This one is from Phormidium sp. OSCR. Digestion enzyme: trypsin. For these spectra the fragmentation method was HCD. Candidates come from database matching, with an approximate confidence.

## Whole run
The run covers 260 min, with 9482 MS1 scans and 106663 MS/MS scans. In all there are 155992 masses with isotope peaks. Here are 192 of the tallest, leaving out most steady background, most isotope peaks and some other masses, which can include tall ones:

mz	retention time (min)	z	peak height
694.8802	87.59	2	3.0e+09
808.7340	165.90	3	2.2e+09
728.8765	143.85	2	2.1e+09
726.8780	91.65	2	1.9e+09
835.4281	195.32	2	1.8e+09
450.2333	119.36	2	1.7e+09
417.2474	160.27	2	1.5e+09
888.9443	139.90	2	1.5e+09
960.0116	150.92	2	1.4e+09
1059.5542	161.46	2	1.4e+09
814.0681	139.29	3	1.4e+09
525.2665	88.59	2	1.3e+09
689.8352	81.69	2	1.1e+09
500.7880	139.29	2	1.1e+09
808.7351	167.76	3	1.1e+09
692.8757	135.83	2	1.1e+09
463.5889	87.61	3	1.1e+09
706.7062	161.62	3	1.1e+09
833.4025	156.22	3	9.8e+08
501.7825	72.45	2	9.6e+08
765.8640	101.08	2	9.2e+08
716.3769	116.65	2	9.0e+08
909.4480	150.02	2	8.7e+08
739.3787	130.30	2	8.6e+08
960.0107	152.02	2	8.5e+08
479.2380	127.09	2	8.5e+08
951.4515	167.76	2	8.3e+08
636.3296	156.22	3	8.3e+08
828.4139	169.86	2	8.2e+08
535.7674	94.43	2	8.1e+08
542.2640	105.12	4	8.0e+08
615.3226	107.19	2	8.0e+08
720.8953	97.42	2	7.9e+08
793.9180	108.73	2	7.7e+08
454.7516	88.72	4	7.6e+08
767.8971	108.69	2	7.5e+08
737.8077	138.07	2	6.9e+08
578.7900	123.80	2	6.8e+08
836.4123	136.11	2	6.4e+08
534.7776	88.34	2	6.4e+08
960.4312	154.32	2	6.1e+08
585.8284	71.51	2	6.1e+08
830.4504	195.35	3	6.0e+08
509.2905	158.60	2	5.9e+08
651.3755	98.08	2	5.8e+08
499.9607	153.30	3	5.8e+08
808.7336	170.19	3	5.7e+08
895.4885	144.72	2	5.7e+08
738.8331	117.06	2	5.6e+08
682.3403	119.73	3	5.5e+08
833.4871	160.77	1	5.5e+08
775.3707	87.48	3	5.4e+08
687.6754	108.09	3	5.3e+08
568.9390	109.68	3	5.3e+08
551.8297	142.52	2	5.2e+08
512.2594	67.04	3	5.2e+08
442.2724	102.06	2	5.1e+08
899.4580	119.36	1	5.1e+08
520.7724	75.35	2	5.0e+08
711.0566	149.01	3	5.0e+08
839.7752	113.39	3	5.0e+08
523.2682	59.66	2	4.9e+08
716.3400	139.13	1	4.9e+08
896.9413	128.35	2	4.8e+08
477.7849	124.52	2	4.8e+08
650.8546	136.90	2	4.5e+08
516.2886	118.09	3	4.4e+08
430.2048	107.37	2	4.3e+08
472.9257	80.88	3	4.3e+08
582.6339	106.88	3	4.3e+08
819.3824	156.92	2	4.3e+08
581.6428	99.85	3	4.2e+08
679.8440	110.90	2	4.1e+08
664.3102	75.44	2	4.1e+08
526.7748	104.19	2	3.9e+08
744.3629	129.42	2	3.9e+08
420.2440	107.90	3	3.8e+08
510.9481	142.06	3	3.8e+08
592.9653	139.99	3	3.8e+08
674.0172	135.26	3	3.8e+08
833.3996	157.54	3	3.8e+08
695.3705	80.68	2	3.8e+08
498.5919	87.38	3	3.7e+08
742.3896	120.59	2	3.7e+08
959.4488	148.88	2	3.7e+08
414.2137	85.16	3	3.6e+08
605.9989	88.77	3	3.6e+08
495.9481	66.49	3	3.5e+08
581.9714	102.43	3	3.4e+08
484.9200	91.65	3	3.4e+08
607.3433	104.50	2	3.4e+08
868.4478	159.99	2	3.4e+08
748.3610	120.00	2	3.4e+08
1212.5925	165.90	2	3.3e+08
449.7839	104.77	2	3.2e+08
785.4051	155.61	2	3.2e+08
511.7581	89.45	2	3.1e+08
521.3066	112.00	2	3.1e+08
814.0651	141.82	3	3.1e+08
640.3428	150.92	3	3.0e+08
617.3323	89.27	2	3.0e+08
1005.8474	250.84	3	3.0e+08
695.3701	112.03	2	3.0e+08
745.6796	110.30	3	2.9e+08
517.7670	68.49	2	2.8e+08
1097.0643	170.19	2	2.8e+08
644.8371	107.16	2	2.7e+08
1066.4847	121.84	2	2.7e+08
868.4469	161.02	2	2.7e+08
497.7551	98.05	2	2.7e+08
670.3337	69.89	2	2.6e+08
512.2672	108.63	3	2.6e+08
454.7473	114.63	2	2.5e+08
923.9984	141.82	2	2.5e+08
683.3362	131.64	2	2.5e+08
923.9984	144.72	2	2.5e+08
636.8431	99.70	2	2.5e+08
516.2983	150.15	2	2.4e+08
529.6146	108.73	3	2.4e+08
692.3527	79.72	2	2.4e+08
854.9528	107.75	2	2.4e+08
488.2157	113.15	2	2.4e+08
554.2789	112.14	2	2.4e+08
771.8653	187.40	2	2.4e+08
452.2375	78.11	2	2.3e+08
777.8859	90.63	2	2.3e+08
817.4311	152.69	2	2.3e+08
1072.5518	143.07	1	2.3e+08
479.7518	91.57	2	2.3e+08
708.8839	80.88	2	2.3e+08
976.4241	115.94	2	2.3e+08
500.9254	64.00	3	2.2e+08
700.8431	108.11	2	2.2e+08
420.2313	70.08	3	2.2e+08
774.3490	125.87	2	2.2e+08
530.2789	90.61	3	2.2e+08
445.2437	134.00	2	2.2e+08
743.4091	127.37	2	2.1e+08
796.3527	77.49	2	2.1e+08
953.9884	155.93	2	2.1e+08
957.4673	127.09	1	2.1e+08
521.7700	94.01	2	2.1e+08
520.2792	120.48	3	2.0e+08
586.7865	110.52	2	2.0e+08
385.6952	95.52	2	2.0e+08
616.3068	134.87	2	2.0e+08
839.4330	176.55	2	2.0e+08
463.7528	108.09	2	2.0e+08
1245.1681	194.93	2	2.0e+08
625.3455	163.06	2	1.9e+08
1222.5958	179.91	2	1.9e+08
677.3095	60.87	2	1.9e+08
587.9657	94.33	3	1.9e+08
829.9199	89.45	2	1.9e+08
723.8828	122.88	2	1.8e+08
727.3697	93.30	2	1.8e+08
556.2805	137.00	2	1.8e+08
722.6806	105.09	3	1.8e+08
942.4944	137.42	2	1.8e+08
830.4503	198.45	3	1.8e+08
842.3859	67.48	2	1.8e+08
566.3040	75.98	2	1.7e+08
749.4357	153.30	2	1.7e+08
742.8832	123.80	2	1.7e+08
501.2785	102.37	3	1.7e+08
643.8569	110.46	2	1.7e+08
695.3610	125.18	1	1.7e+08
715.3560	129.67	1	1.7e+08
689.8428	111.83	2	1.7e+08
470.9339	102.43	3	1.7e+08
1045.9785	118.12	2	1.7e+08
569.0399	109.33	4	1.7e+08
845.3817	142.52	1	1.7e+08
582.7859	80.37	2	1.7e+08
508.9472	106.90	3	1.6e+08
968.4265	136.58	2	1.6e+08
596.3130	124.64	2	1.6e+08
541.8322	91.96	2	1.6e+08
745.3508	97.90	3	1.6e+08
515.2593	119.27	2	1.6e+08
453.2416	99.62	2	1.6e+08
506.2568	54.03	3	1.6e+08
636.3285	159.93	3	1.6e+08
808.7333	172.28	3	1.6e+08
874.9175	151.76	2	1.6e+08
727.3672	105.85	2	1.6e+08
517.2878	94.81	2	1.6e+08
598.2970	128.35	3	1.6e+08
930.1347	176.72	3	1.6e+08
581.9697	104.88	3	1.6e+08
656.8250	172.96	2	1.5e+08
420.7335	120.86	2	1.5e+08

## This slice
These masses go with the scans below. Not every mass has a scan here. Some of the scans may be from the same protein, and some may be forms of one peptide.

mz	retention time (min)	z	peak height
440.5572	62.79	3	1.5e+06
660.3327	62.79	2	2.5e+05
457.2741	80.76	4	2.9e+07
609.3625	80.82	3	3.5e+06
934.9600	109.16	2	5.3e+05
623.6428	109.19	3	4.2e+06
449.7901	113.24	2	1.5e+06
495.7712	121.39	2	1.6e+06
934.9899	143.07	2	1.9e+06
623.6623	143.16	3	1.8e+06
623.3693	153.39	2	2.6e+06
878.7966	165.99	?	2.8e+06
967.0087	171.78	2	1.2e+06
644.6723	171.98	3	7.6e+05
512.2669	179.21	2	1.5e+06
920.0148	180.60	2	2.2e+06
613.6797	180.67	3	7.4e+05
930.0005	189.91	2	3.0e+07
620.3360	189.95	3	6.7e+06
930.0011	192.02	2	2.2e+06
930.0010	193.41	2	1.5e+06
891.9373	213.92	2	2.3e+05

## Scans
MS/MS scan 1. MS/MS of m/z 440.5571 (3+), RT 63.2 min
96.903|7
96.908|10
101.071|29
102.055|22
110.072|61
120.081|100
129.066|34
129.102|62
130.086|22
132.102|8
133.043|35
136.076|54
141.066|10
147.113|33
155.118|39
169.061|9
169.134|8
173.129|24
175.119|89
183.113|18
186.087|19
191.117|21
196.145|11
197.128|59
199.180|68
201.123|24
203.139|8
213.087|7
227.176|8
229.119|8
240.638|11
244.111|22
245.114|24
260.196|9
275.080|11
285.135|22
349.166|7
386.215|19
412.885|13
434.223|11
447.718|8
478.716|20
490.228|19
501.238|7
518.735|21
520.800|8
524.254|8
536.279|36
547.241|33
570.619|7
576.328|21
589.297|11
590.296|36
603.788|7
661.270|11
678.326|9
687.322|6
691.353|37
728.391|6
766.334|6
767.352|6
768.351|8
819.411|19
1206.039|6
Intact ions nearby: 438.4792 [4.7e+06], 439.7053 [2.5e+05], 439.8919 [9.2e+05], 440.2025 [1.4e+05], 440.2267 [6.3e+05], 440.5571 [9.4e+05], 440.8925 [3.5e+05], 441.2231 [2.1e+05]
Sequences that fit:
1) LLGGC(cam)QDC(cam)LKR: 0.99
Assignments: {"imm. Q": 101.07, "imm. C(cam)": 133.04, "y1": 175.12, "a2": 199.18, "b2": 227.18, "internal GGC(cam)": 275.08, "y7 2+": 490.23, "y8 2+": 518.74, "y9 2+": 547.24, "y4": 576.33, "y10 2+": 603.79, "y5": 691.35, "y6": 819.41}

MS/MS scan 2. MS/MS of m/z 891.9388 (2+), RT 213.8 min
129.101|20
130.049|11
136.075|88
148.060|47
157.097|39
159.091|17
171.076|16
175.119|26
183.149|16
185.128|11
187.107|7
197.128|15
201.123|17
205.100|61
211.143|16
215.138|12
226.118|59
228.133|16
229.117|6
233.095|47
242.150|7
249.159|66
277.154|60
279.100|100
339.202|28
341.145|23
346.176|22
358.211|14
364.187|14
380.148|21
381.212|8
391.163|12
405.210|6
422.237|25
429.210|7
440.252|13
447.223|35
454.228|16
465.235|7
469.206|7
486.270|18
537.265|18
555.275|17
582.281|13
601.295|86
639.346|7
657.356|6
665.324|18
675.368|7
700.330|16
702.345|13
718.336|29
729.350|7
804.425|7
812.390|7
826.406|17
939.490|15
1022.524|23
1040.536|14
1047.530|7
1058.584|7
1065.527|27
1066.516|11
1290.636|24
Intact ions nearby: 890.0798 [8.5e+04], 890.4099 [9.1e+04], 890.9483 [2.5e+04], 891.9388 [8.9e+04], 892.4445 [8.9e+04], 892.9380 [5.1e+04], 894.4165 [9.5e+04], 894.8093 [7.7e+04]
Sequences that fit:
1) YLSTPLFQDPQLTME: 0.99
Assignments: {"y1-H2O": 130.05, "imm. Y": 136.08, "y1": 148.06, "internal PL-CO": 183.15, "internal LT-H2O": 197.13, "internal LS": 201.12, "internal TM-CO": 205.10, "internal PL": 211.14, "internal LT": 215.14, "internal PQ": 226.12, "internal TM": 233.10, "internal QL": 242.15, "a2": 249.16, "b2": 277.15, "y2": 279.10, "internal PQL": 339.20, "internal QDP": 341.15, "b3-H2O": 346.18, "internal PLF": 358.21, "b3": 364.19, "y3": 380.15, "internal FQD": 391.16, "internal PQLT": 440.25, "b4-H2O": 447.22, "internal DPQL": 454.23, "b4": 465.24, "internal QDPQ": 469.21, "internal PLFQ": 486.27, "internal PLFQD": 601.30, "b6-H2O": 657.36, "b6": 675.37, "y6-H2O": 700.33, "y6": 718.34, "b7-H2O": 804.43, "b9": 1065.53, "b11": 1290.64}

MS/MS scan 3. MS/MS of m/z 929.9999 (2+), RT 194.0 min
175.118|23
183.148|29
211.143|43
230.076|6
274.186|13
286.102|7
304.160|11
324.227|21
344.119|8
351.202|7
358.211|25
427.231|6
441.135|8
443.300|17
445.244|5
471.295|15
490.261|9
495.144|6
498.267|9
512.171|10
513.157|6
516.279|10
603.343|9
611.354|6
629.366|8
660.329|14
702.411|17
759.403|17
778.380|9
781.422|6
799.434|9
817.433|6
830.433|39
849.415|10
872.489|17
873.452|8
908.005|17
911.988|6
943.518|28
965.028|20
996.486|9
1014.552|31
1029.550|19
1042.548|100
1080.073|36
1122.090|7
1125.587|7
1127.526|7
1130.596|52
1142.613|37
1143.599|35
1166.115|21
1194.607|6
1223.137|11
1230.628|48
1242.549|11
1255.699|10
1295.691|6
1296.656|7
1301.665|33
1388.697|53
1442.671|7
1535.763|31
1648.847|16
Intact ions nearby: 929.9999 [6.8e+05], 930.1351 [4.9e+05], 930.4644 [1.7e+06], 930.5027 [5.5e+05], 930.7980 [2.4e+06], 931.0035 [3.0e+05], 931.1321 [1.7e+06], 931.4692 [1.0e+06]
Sequences that fit:
1) LPLFSASTPQDVLSEVR: 0.99
Assignments: {"y1": 175.12, "a2": 183.15, "b2": 211.14, "y2": 274.19, "b3": 324.23, "internal PLF": 358.21, "a4": 443.30, "internal PLFS": 445.24, "b4": 471.30, "y4": 490.26, "internal PLFSA": 516.28, "y5": 603.34, "b6-H2O": 611.35, "b6": 629.37, "y6": 702.41, "b8-H2O": 799.43, "y16 2+": 873.45, "a10": 1014.55, "b10": 1042.55, "y10-H2O": 1125.59, "y10": 1143.60, "y11": 1230.63, "y12": 1301.67, "y13": 1388.70, "y14": 1535.76, "y15": 1648.85}

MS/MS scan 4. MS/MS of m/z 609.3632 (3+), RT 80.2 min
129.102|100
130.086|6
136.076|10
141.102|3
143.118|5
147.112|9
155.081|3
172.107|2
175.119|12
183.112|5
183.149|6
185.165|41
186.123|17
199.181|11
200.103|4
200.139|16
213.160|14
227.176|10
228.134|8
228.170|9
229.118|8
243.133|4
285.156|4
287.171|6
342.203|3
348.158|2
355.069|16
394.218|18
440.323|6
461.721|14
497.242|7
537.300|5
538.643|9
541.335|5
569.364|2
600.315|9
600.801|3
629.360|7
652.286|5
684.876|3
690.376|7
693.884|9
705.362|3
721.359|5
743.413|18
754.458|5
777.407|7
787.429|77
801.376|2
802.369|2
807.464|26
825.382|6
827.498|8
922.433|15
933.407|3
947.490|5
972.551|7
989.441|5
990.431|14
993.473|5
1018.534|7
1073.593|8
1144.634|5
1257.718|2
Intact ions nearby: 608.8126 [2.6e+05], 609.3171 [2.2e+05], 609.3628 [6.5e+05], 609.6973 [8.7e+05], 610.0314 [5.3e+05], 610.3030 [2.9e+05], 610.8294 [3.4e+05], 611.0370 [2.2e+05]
Sequences that fit:
1) IVKVELATGKPGTNTGLK: 0.99
Assignments: {"y1-H2O": 129.10, "y1-NH3": 130.09, "y1": 147.11, "a2": 185.17, "b2": 213.16, "internal TGK": 287.17, "internal VEL": 342.20, "y8 2+": 394.22, "b4": 440.32, "y11 2+": 537.30, "y16 3+": 538.64, "b5": 569.36, "y13 2+": 629.36, "y14-H2O 2+": 684.88, "y7": 690.38, "y14 2+": 693.88, "y15 2+": 743.41, "y8": 787.43, "y16 2+": 807.46, "y10": 972.55, "y11": 1073.59, "y12": 1144.63, "y13": 1257.72}

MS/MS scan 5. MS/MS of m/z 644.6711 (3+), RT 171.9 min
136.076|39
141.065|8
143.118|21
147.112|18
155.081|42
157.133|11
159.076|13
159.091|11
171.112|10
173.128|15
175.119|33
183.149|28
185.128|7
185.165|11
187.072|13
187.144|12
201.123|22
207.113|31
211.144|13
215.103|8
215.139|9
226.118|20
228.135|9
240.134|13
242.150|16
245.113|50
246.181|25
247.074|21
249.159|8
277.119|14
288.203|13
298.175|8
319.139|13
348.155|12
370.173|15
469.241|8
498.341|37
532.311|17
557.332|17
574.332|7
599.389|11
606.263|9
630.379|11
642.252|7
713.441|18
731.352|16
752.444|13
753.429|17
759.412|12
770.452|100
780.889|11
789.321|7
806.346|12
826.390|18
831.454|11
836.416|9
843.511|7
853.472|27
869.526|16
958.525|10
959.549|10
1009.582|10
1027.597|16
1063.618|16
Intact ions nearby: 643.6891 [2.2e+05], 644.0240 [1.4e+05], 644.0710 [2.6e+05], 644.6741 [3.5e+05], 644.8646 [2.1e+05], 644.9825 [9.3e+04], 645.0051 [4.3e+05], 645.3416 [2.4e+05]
Sequences that fit:
1) MDIQNGFVGTVGNTPLIR: 0.99
Assignments: {"y1": 175.12, "b2": 247.07, "y2": 288.20, "internal NGF": 319.14, "internal GNTP": 370.17, "y4": 498.34, "y5": 599.39, "b6-NH3": 642.25, "y6": 713.44, "y7-H2O": 752.44, "y7-NH3": 753.43, "y7": 770.45, "b7-NH3": 789.32, "b7": 806.35, "y8": 869.53, "y10-H2O": 1009.58, "y10": 1027.60}

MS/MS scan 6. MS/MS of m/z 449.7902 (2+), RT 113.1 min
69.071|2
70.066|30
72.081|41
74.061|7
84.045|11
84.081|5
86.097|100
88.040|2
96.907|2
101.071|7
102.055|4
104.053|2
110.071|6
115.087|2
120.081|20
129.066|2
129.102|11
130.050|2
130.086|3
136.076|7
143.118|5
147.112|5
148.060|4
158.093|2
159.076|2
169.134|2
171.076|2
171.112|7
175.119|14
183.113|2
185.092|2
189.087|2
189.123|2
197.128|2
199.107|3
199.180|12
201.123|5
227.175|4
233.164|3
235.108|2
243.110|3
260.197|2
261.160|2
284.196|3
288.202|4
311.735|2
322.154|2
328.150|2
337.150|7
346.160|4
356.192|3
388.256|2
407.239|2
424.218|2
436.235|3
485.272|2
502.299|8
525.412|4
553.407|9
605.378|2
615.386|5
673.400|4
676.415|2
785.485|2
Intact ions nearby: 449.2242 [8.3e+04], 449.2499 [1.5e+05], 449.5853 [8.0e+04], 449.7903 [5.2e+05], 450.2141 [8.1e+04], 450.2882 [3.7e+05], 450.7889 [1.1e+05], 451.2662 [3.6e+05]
Sequences that fit:
1) LGLINQLK: 0.99
Assignments: {"imm. Q-NH3": 84.05, "imm. K-NH3": 84.08, "imm. L/I": 86.10, "imm. Q": 101.07, "y1-H2O": 129.10, "y1-NH3": 130.09, "a2": 143.12, "y1": 147.11, "b2": 171.11, "y2": 260.20, "b3": 284.20, "internal INQ": 356.19, "y3": 388.26, "y4-NH3": 485.27, "y4": 502.30, "y5": 615.39, "y7": 785.49}

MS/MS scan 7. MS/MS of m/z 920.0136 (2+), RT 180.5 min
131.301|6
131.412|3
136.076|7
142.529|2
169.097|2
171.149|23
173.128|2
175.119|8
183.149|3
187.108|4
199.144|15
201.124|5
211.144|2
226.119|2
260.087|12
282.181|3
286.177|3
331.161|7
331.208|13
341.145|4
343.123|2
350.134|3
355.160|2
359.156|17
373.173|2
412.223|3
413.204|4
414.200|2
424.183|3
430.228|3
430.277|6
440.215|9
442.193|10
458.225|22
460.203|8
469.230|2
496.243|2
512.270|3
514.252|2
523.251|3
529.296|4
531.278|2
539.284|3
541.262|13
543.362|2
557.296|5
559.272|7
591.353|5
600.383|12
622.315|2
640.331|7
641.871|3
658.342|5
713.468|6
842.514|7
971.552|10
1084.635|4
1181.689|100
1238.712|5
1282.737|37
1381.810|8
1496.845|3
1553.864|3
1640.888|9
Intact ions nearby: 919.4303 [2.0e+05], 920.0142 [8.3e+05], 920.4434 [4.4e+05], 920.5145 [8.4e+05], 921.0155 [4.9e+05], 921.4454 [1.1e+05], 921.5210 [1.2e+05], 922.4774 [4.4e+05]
Sequences that fit:
1) VVSGDVTPIEEIGLVGVR: 0.99
Assignments: {"internal VS-H2O": 169.10, "a2": 171.15, "internal VT-CO": 173.13, "y1": 175.12, "internal PI-CO": 183.15, "internal VS": 187.11, "b2": 199.14, "internal VT": 201.12, "internal PI": 211.14, "internal SGD": 260.09, "b3": 286.18, "y3": 331.21, "internal VSGD": 359.16, "internal GDVT": 373.17, "internal DVTP": 413.20, "a5": 430.23, "y4": 430.28, "b5-H2O": 440.22, "b5": 458.23, "internal PIEE": 469.23, "a6": 529.30, "b6-H2O": 539.28, "y5": 543.36, "b6": 557.30, "y11 2+": 591.35, "y6": 600.38, "b7-H2O": 640.33, "y12 2+": 641.87, "b7": 658.34, "y7": 713.47, "y8": 842.51, "y9": 971.55, "y10": 1084.64, "y11": 1181.69, "y12": 1282.74, "y13": 1381.81, "y14": 1496.85, "y15": 1553.86, "y16": 1640.89}

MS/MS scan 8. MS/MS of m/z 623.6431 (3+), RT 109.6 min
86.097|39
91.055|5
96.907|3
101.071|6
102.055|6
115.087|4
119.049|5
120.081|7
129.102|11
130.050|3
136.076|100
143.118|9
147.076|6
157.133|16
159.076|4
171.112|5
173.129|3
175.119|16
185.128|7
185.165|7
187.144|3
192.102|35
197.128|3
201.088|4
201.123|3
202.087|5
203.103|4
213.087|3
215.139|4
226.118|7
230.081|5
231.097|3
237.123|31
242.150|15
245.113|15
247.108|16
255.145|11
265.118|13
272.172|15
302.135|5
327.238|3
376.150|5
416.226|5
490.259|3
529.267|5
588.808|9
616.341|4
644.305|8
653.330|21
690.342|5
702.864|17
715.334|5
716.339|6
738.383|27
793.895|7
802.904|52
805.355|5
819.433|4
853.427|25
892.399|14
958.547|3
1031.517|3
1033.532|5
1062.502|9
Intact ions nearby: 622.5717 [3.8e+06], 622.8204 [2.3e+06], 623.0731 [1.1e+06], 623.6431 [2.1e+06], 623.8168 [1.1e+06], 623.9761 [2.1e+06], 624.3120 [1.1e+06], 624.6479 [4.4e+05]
Sequences that fit:
1) YTEAVEQFRESIGSPR: 0.99
Assignments: {"imm. L/I": 86.10, "imm. Q": 101.07, "imm. E": 102.06, "imm. F": 120.08, "imm. Y": 136.08, "internal AV-CO": 143.12, "internal AV": 171.11, "internal SI-CO": 173.13, "y1": 175.12, "internal EA": 201.09, "internal SI": 201.12, "internal TE-CO": 203.10, "internal TE-H2O": 213.09, "internal TE": 231.10, "a2": 237.12, "b2-H2O": 247.11, "y2-NH3": 255.15, "b2": 265.12, "y2": 272.17, "internal TEA": 302.14, "b3-H2O": 376.15, "y4": 416.23, "y10 2+": 588.81, "y6": 616.34, "y11 2+": 653.33, "y12 2+": 702.86, "y13 2+": 738.38, "y14-H2O 2+": 793.90, "y14 2+": 802.90, "y15 2+": 853.43, "y9-NH3": 1031.52}
Likely co-fragmented peptide: ALGLSDAEISDR, charge 2, m/z 623.82; its peaks: b2 185.13, b3 242.15, y4 490.26, y6 690.34, y8 892.40, y10 1062.50

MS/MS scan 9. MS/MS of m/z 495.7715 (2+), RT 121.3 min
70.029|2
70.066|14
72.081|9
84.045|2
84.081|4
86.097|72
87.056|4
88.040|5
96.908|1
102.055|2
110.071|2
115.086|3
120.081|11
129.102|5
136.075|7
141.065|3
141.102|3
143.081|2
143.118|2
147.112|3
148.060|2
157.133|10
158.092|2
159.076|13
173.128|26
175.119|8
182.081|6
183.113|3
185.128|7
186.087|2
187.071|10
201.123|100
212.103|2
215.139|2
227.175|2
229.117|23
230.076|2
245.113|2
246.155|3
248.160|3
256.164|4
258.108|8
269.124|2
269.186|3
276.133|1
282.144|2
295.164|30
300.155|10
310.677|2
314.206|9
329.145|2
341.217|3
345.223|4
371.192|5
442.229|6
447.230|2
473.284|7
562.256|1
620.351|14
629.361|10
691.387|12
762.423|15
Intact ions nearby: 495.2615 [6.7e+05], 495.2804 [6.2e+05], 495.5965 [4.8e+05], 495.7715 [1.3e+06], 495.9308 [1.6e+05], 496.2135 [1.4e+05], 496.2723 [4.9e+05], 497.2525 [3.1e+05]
Sequences that fit:
1) DLAAFQVAR: 0.99
Assignments: {"imm. V": 72.08, "imm. Q-NH3": 84.05, "imm. L/I": 86.10, "a1": 88.04, "internal AA-CO": 115.09, "imm. F": 120.08, "internal AA": 143.08, "internal LA-CO": 157.13, "y1-NH3": 158.09, "y1": 175.12, "internal LA": 185.13, "a2": 201.12, "b2": 229.12, "y2": 246.16, "internal LAA": 256.16, "internal FQ": 276.13, "b3-H2O": 282.14, "b3": 300.16, "y5 2+": 310.68, "y3": 345.22, "b4": 371.19, "y4": 473.28, "y5": 620.35, "y6": 691.39, "y7": 762.42}

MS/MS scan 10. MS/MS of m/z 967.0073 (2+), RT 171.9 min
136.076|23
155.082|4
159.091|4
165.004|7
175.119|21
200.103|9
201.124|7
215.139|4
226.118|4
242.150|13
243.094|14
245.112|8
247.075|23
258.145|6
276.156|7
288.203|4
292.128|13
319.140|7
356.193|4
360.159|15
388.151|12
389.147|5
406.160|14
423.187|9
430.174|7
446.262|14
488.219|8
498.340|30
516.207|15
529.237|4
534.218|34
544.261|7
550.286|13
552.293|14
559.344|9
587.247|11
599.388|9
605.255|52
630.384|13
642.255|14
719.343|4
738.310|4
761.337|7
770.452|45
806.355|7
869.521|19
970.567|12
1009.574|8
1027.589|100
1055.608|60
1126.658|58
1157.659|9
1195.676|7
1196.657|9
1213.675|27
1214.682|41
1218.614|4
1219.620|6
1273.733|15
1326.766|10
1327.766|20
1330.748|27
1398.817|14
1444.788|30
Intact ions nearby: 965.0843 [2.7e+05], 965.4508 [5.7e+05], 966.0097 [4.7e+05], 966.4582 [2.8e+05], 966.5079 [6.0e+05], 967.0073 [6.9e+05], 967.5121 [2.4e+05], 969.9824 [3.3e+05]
Sequences that fit:
1) MDIQNGFVGTVGNTPLIR selected as M+1: 0.99
Assignments: {"y1": 175.12, "internal TV": 201.12, "internal IQ": 242.15, "b2": 247.08, "internal VGT": 258.15, "y2": 288.20, "internal NGF": 319.14, "internal IQN": 356.19, "b3": 360.16, "b4": 488.22, "y4": 498.34, "y5": 599.39, "b6-NH3": 642.26, "y7": 770.45, "b7": 806.36, "y8": 869.52, "y9": 970.57, "y10-H2O": 1009.57, "y10": 1027.59, "y11": 1126.66, "y12": 1273.73, "y13": 1330.75, "y14": 1444.79}

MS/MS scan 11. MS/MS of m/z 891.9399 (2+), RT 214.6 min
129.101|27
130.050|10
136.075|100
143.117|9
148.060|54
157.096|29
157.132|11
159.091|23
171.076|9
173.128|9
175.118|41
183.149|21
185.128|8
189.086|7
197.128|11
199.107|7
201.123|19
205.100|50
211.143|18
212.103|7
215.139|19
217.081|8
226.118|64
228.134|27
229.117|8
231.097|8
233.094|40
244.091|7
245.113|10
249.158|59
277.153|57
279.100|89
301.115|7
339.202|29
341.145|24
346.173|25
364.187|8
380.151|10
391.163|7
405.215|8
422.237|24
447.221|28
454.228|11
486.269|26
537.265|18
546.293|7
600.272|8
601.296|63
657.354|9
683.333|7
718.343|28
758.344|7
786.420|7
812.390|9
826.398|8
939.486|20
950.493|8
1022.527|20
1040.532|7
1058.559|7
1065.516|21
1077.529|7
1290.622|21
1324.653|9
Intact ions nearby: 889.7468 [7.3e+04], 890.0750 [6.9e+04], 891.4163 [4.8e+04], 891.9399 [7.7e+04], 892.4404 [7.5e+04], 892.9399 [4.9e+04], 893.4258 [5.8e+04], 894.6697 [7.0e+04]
Same precursor as scan 2. The peaks in common include that scan's b2, b3, b9, b11, y1, y2, y3 and y6.
Sequences that fit:
1) YLSTPLFQDPQLTME: 0.90
Assignments: {"y1-H2O": 130.05, "imm. Y": 136.08, "y1": 148.06, "a2": 249.16, "b2": 277.15, "y2": 279.10, "internal PQL": 339.20, "internal QDP": 341.15, "b3-H2O": 346.17, "b3": 364.19, "y3": 380.15, "internal FQD": 391.16, "b4-H2O": 447.22, "internal DPQL": 454.23, "internal PLFQ": 486.27, "internal PLFQD": 601.30, "b6-H2O": 657.35, "y6": 718.34, "b8": 950.49, "b9": 1065.52, "b11": 1290.62}

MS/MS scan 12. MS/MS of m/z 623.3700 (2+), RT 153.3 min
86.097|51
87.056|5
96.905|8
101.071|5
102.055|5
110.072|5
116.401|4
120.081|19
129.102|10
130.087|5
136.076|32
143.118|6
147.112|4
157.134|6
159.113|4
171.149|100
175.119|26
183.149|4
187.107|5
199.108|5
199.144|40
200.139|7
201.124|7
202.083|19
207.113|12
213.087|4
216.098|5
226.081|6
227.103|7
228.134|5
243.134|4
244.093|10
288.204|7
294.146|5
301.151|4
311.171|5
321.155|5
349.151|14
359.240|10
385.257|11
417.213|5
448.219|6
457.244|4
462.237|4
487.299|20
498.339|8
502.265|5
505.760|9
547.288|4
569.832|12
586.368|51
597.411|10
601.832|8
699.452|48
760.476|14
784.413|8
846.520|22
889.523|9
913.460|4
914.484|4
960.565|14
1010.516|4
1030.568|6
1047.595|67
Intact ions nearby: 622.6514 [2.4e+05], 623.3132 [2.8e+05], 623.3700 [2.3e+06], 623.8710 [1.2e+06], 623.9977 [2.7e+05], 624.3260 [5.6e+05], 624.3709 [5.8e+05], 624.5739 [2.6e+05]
Sequences that fit:
1) VVSNFIVQALR: 0.99
Assignments: {"imm. L/I": 86.10, "imm. N": 87.06, "imm. Q": 101.07, "imm. F": 120.08, "internal VS-CO": 159.11, "a2": 171.15, "y1": 175.12, "internal VS": 187.11, "b2": 199.14, "internal VQ-CO": 200.14, "internal SN": 202.08, "internal VQ": 228.13, "y2": 288.20, "internal VSN": 301.15, "internal SNF": 349.15, "y3": 359.24, "internal VSNF": 448.22, "internal SNFI": 462.24, "y4": 487.30, "b5": 547.29, "y5": 586.37, "y6": 699.45, "y7": 846.52, "y8": 960.57, "y9-NH3": 1030.57, "y9": 1047.60}

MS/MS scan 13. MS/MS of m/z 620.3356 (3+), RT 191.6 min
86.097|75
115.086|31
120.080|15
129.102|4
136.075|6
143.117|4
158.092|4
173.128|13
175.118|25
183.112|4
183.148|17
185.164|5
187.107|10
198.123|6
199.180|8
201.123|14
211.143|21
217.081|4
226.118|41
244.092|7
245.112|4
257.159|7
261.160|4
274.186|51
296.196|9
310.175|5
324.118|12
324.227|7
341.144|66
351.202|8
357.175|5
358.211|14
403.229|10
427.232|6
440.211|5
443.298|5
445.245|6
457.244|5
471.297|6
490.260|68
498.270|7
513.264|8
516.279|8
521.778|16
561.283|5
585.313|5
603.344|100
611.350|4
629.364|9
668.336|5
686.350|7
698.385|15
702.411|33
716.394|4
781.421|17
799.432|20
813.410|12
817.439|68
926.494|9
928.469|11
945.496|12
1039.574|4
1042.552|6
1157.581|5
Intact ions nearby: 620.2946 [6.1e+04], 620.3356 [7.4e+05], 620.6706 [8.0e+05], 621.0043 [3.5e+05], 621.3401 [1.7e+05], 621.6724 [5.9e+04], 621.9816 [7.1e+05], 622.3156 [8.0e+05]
Same neutral mass as scan 3, at another charge, but 2 min earlier. Shared peaks include scan 3's b4, b6, b10, y1, y2, y4, y5 and y6.
Sequences that fit:
1) LPLFSASTPQDVLSEVR: 0.99
Assignments: {"imm. L/I": 86.10, "imm. F": 120.08, "y1-NH3": 158.09, "internal LS-CO": 173.13, "y1": 175.12, "internal LS-H2O": 183.11, "a2": 183.15, "internal PQ-CO": 198.12, "internal LS": 201.12, "b2": 211.14, "internal SE": 217.08, "internal PQ": 226.12, "internal QD": 244.09, "y2-NH3": 257.16, "internal LF": 261.16, "y2": 274.19, "b3": 324.23, "internal PQD": 341.14, "internal ASTP": 357.18, "internal PLF": 358.21, "y3": 403.23, "internal PQDV": 440.21, "a4": 443.30, "internal PLFS": 445.25, "b4": 471.30, "y4": 490.26, "y9-NH3 2+": 513.26, "internal PLFSA": 516.28, "y9 2+": 521.78, "y5": 603.34, "b6-H2O": 611.35, "b6": 629.36, "b7-H2O": 698.39, "y6": 702.41, "b7": 716.39, "b8-H2O": 799.43, "b8": 817.44, "y8-NH3": 928.47, "y8": 945.50, "b10": 1042.55, "b11": 1157.58}

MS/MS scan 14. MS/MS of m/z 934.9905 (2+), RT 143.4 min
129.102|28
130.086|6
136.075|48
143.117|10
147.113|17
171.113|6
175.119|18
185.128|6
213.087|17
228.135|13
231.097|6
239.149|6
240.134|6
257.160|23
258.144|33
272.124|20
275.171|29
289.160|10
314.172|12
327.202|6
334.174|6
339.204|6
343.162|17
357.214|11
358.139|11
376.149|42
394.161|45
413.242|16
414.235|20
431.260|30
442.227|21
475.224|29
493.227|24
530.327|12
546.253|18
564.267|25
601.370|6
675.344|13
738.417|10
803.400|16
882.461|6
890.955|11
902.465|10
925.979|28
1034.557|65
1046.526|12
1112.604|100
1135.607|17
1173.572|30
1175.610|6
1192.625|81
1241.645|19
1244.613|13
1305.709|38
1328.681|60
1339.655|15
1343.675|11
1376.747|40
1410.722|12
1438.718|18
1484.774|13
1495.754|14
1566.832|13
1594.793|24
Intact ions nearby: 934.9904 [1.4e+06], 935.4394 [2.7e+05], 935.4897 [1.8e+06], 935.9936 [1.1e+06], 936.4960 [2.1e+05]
Sequences that fit:
1) VDGLGVSEPLVQTVGENR: 0.99
Assignments: {"y1": 175.12, "internal GLG": 228.14, "internal TVG-H2O": 240.13, "internal TVG": 258.14, "b3": 272.12, "y2": 289.16, "internal GLGV": 327.20, "internal DGLG": 343.16, "internal LGVS": 357.21, "a5": 414.24, "b5": 442.23, "y4": 475.22, "y6": 675.34, "y7": 803.40, "y8": 902.47, "parent-H2O 2+": 925.98, "y10": 1112.60, "y11": 1241.65, "y12": 1328.68, "b14-H2O": 1376.75, "y13-NH3": 1410.72, "y14": 1484.77}

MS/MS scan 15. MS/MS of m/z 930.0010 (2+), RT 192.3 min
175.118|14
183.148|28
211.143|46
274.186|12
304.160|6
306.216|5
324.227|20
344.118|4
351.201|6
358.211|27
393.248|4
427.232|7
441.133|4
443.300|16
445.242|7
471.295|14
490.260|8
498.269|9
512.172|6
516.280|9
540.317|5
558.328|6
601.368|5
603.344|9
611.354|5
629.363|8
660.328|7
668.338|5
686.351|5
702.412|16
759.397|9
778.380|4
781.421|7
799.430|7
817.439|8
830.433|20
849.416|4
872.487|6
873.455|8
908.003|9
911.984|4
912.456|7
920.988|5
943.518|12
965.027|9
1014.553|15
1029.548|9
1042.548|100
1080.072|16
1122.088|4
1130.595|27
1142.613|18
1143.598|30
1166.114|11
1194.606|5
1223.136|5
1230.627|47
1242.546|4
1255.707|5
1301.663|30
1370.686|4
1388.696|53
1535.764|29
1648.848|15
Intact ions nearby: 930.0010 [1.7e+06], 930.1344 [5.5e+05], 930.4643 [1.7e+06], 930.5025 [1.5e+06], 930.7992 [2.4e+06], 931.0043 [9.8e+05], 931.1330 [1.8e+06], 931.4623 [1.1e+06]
The same precursor as scan 3, but 2 min earlier. The peaks in common include that scan's y6, y10, y11, y12, y13, y14, y15 and y16 2+.
Sequences that fit:
1) LPLFSASTPQDVLSEVR: 0.99
Assignments: {"y1": 175.12, "a2": 183.15, "b2": 211.14, "y2": 274.19, "b3-H2O": 306.22, "b3": 324.23, "internal PLF": 358.21, "a4": 443.30, "internal PLFS": 445.24, "b4": 471.30, "y4": 490.26, "internal PLFSA": 516.28, "b5-H2O": 540.32, "b5": 558.33, "a6": 601.37, "y5": 603.34, "b6-H2O": 611.35, "b6": 629.36, "y6": 702.41, "b8-H2O": 799.43, "b8": 817.44, "y16 2+": 873.46, "parent-H2O 2+": 920.99, "a10": 1014.55, "b10": 1042.55, "y10": 1143.60, "y11": 1230.63, "y12": 1301.66, "y13-H2O": 1370.69, "y13": 1388.70, "y14": 1535.76, "y15": 1648.85}

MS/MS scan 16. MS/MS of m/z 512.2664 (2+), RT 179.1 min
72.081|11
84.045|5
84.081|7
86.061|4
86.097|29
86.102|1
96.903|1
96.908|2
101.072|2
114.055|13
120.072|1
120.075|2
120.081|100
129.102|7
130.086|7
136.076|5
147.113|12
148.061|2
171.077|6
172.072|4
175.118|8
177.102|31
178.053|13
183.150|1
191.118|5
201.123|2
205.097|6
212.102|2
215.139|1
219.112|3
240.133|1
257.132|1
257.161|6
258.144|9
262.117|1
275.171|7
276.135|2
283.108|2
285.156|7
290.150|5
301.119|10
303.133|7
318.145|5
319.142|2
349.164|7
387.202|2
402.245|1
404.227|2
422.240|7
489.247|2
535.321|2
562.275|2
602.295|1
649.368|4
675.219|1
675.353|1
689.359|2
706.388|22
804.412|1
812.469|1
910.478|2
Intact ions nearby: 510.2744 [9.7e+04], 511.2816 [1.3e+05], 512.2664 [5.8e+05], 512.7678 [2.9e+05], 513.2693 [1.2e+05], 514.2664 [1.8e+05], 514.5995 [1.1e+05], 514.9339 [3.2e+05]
Sequences that fit:
1) (ac)-AGFGNLFQK: 0.99
Assignments: {"imm. Q-NH3": 84.05, "imm. K-NH3": 84.08, "a1": 86.06, "imm. L/I": 86.10, "imm. Q": 101.07, "b1": 114.06, "imm. F": 120.08, "y1-H2O": 129.10, "y1-NH3": 130.09, "y1": 147.11, "b2": 171.08, "internal GN": 172.07, "internal GF-CO": 177.10, "internal GF": 205.10, "y2-H2O": 257.16, "y2-NH3": 258.14, "internal GFG": 262.12, "y2": 275.17, "internal FQ": 276.14, "internal GNL": 285.16, "a3": 290.15, "b3": 318.15, "internal FGN": 319.14, "y3-H2O": 404.23, "y3": 422.24, "y4": 535.32, "b6": 602.30, "y5": 649.37, "y6-NH3": 689.36, "y6": 706.39, "y8": 910.48}

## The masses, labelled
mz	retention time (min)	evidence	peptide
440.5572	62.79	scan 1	LLGGC(cam)QDC(cam)LKR
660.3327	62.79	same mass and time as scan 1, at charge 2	LLGGC(cam)QDC(cam)LKR
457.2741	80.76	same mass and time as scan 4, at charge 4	IVKVELATGKPGTNTGLK
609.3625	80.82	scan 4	IVKVELATGKPGTNTGLK
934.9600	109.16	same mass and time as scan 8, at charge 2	YTEAVEQFRESIGSPR
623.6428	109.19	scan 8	YTEAVEQFRESIGSPR
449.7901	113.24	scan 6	LGLINQLK
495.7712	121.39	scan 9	DLAAFQVAR
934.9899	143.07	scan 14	VDGLGVSEPLVQTVGENR
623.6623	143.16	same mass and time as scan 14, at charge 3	VDGLGVSEPLVQTVGENR
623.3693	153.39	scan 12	VVSNFIVQALR
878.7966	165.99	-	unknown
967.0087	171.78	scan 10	MDIQNGFVGTVGNTPLIR selected as M+1
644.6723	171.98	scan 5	MDIQNGFVGTVGNTPLIR
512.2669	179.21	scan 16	(ac)-AGFGNLFQK
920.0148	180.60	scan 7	VVSGDVTPIEEIGLVGVR
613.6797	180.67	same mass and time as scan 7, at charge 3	VVSGDVTPIEEIGLVGVR
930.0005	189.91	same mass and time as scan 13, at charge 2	LPLFSASTPQDVLSEVR
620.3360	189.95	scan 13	LPLFSASTPQDVLSEVR
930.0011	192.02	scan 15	LPLFSASTPQDVLSEVR
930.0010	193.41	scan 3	LPLFSASTPQDVLSEVR
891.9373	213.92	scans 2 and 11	YLSTPLFQDPQLTME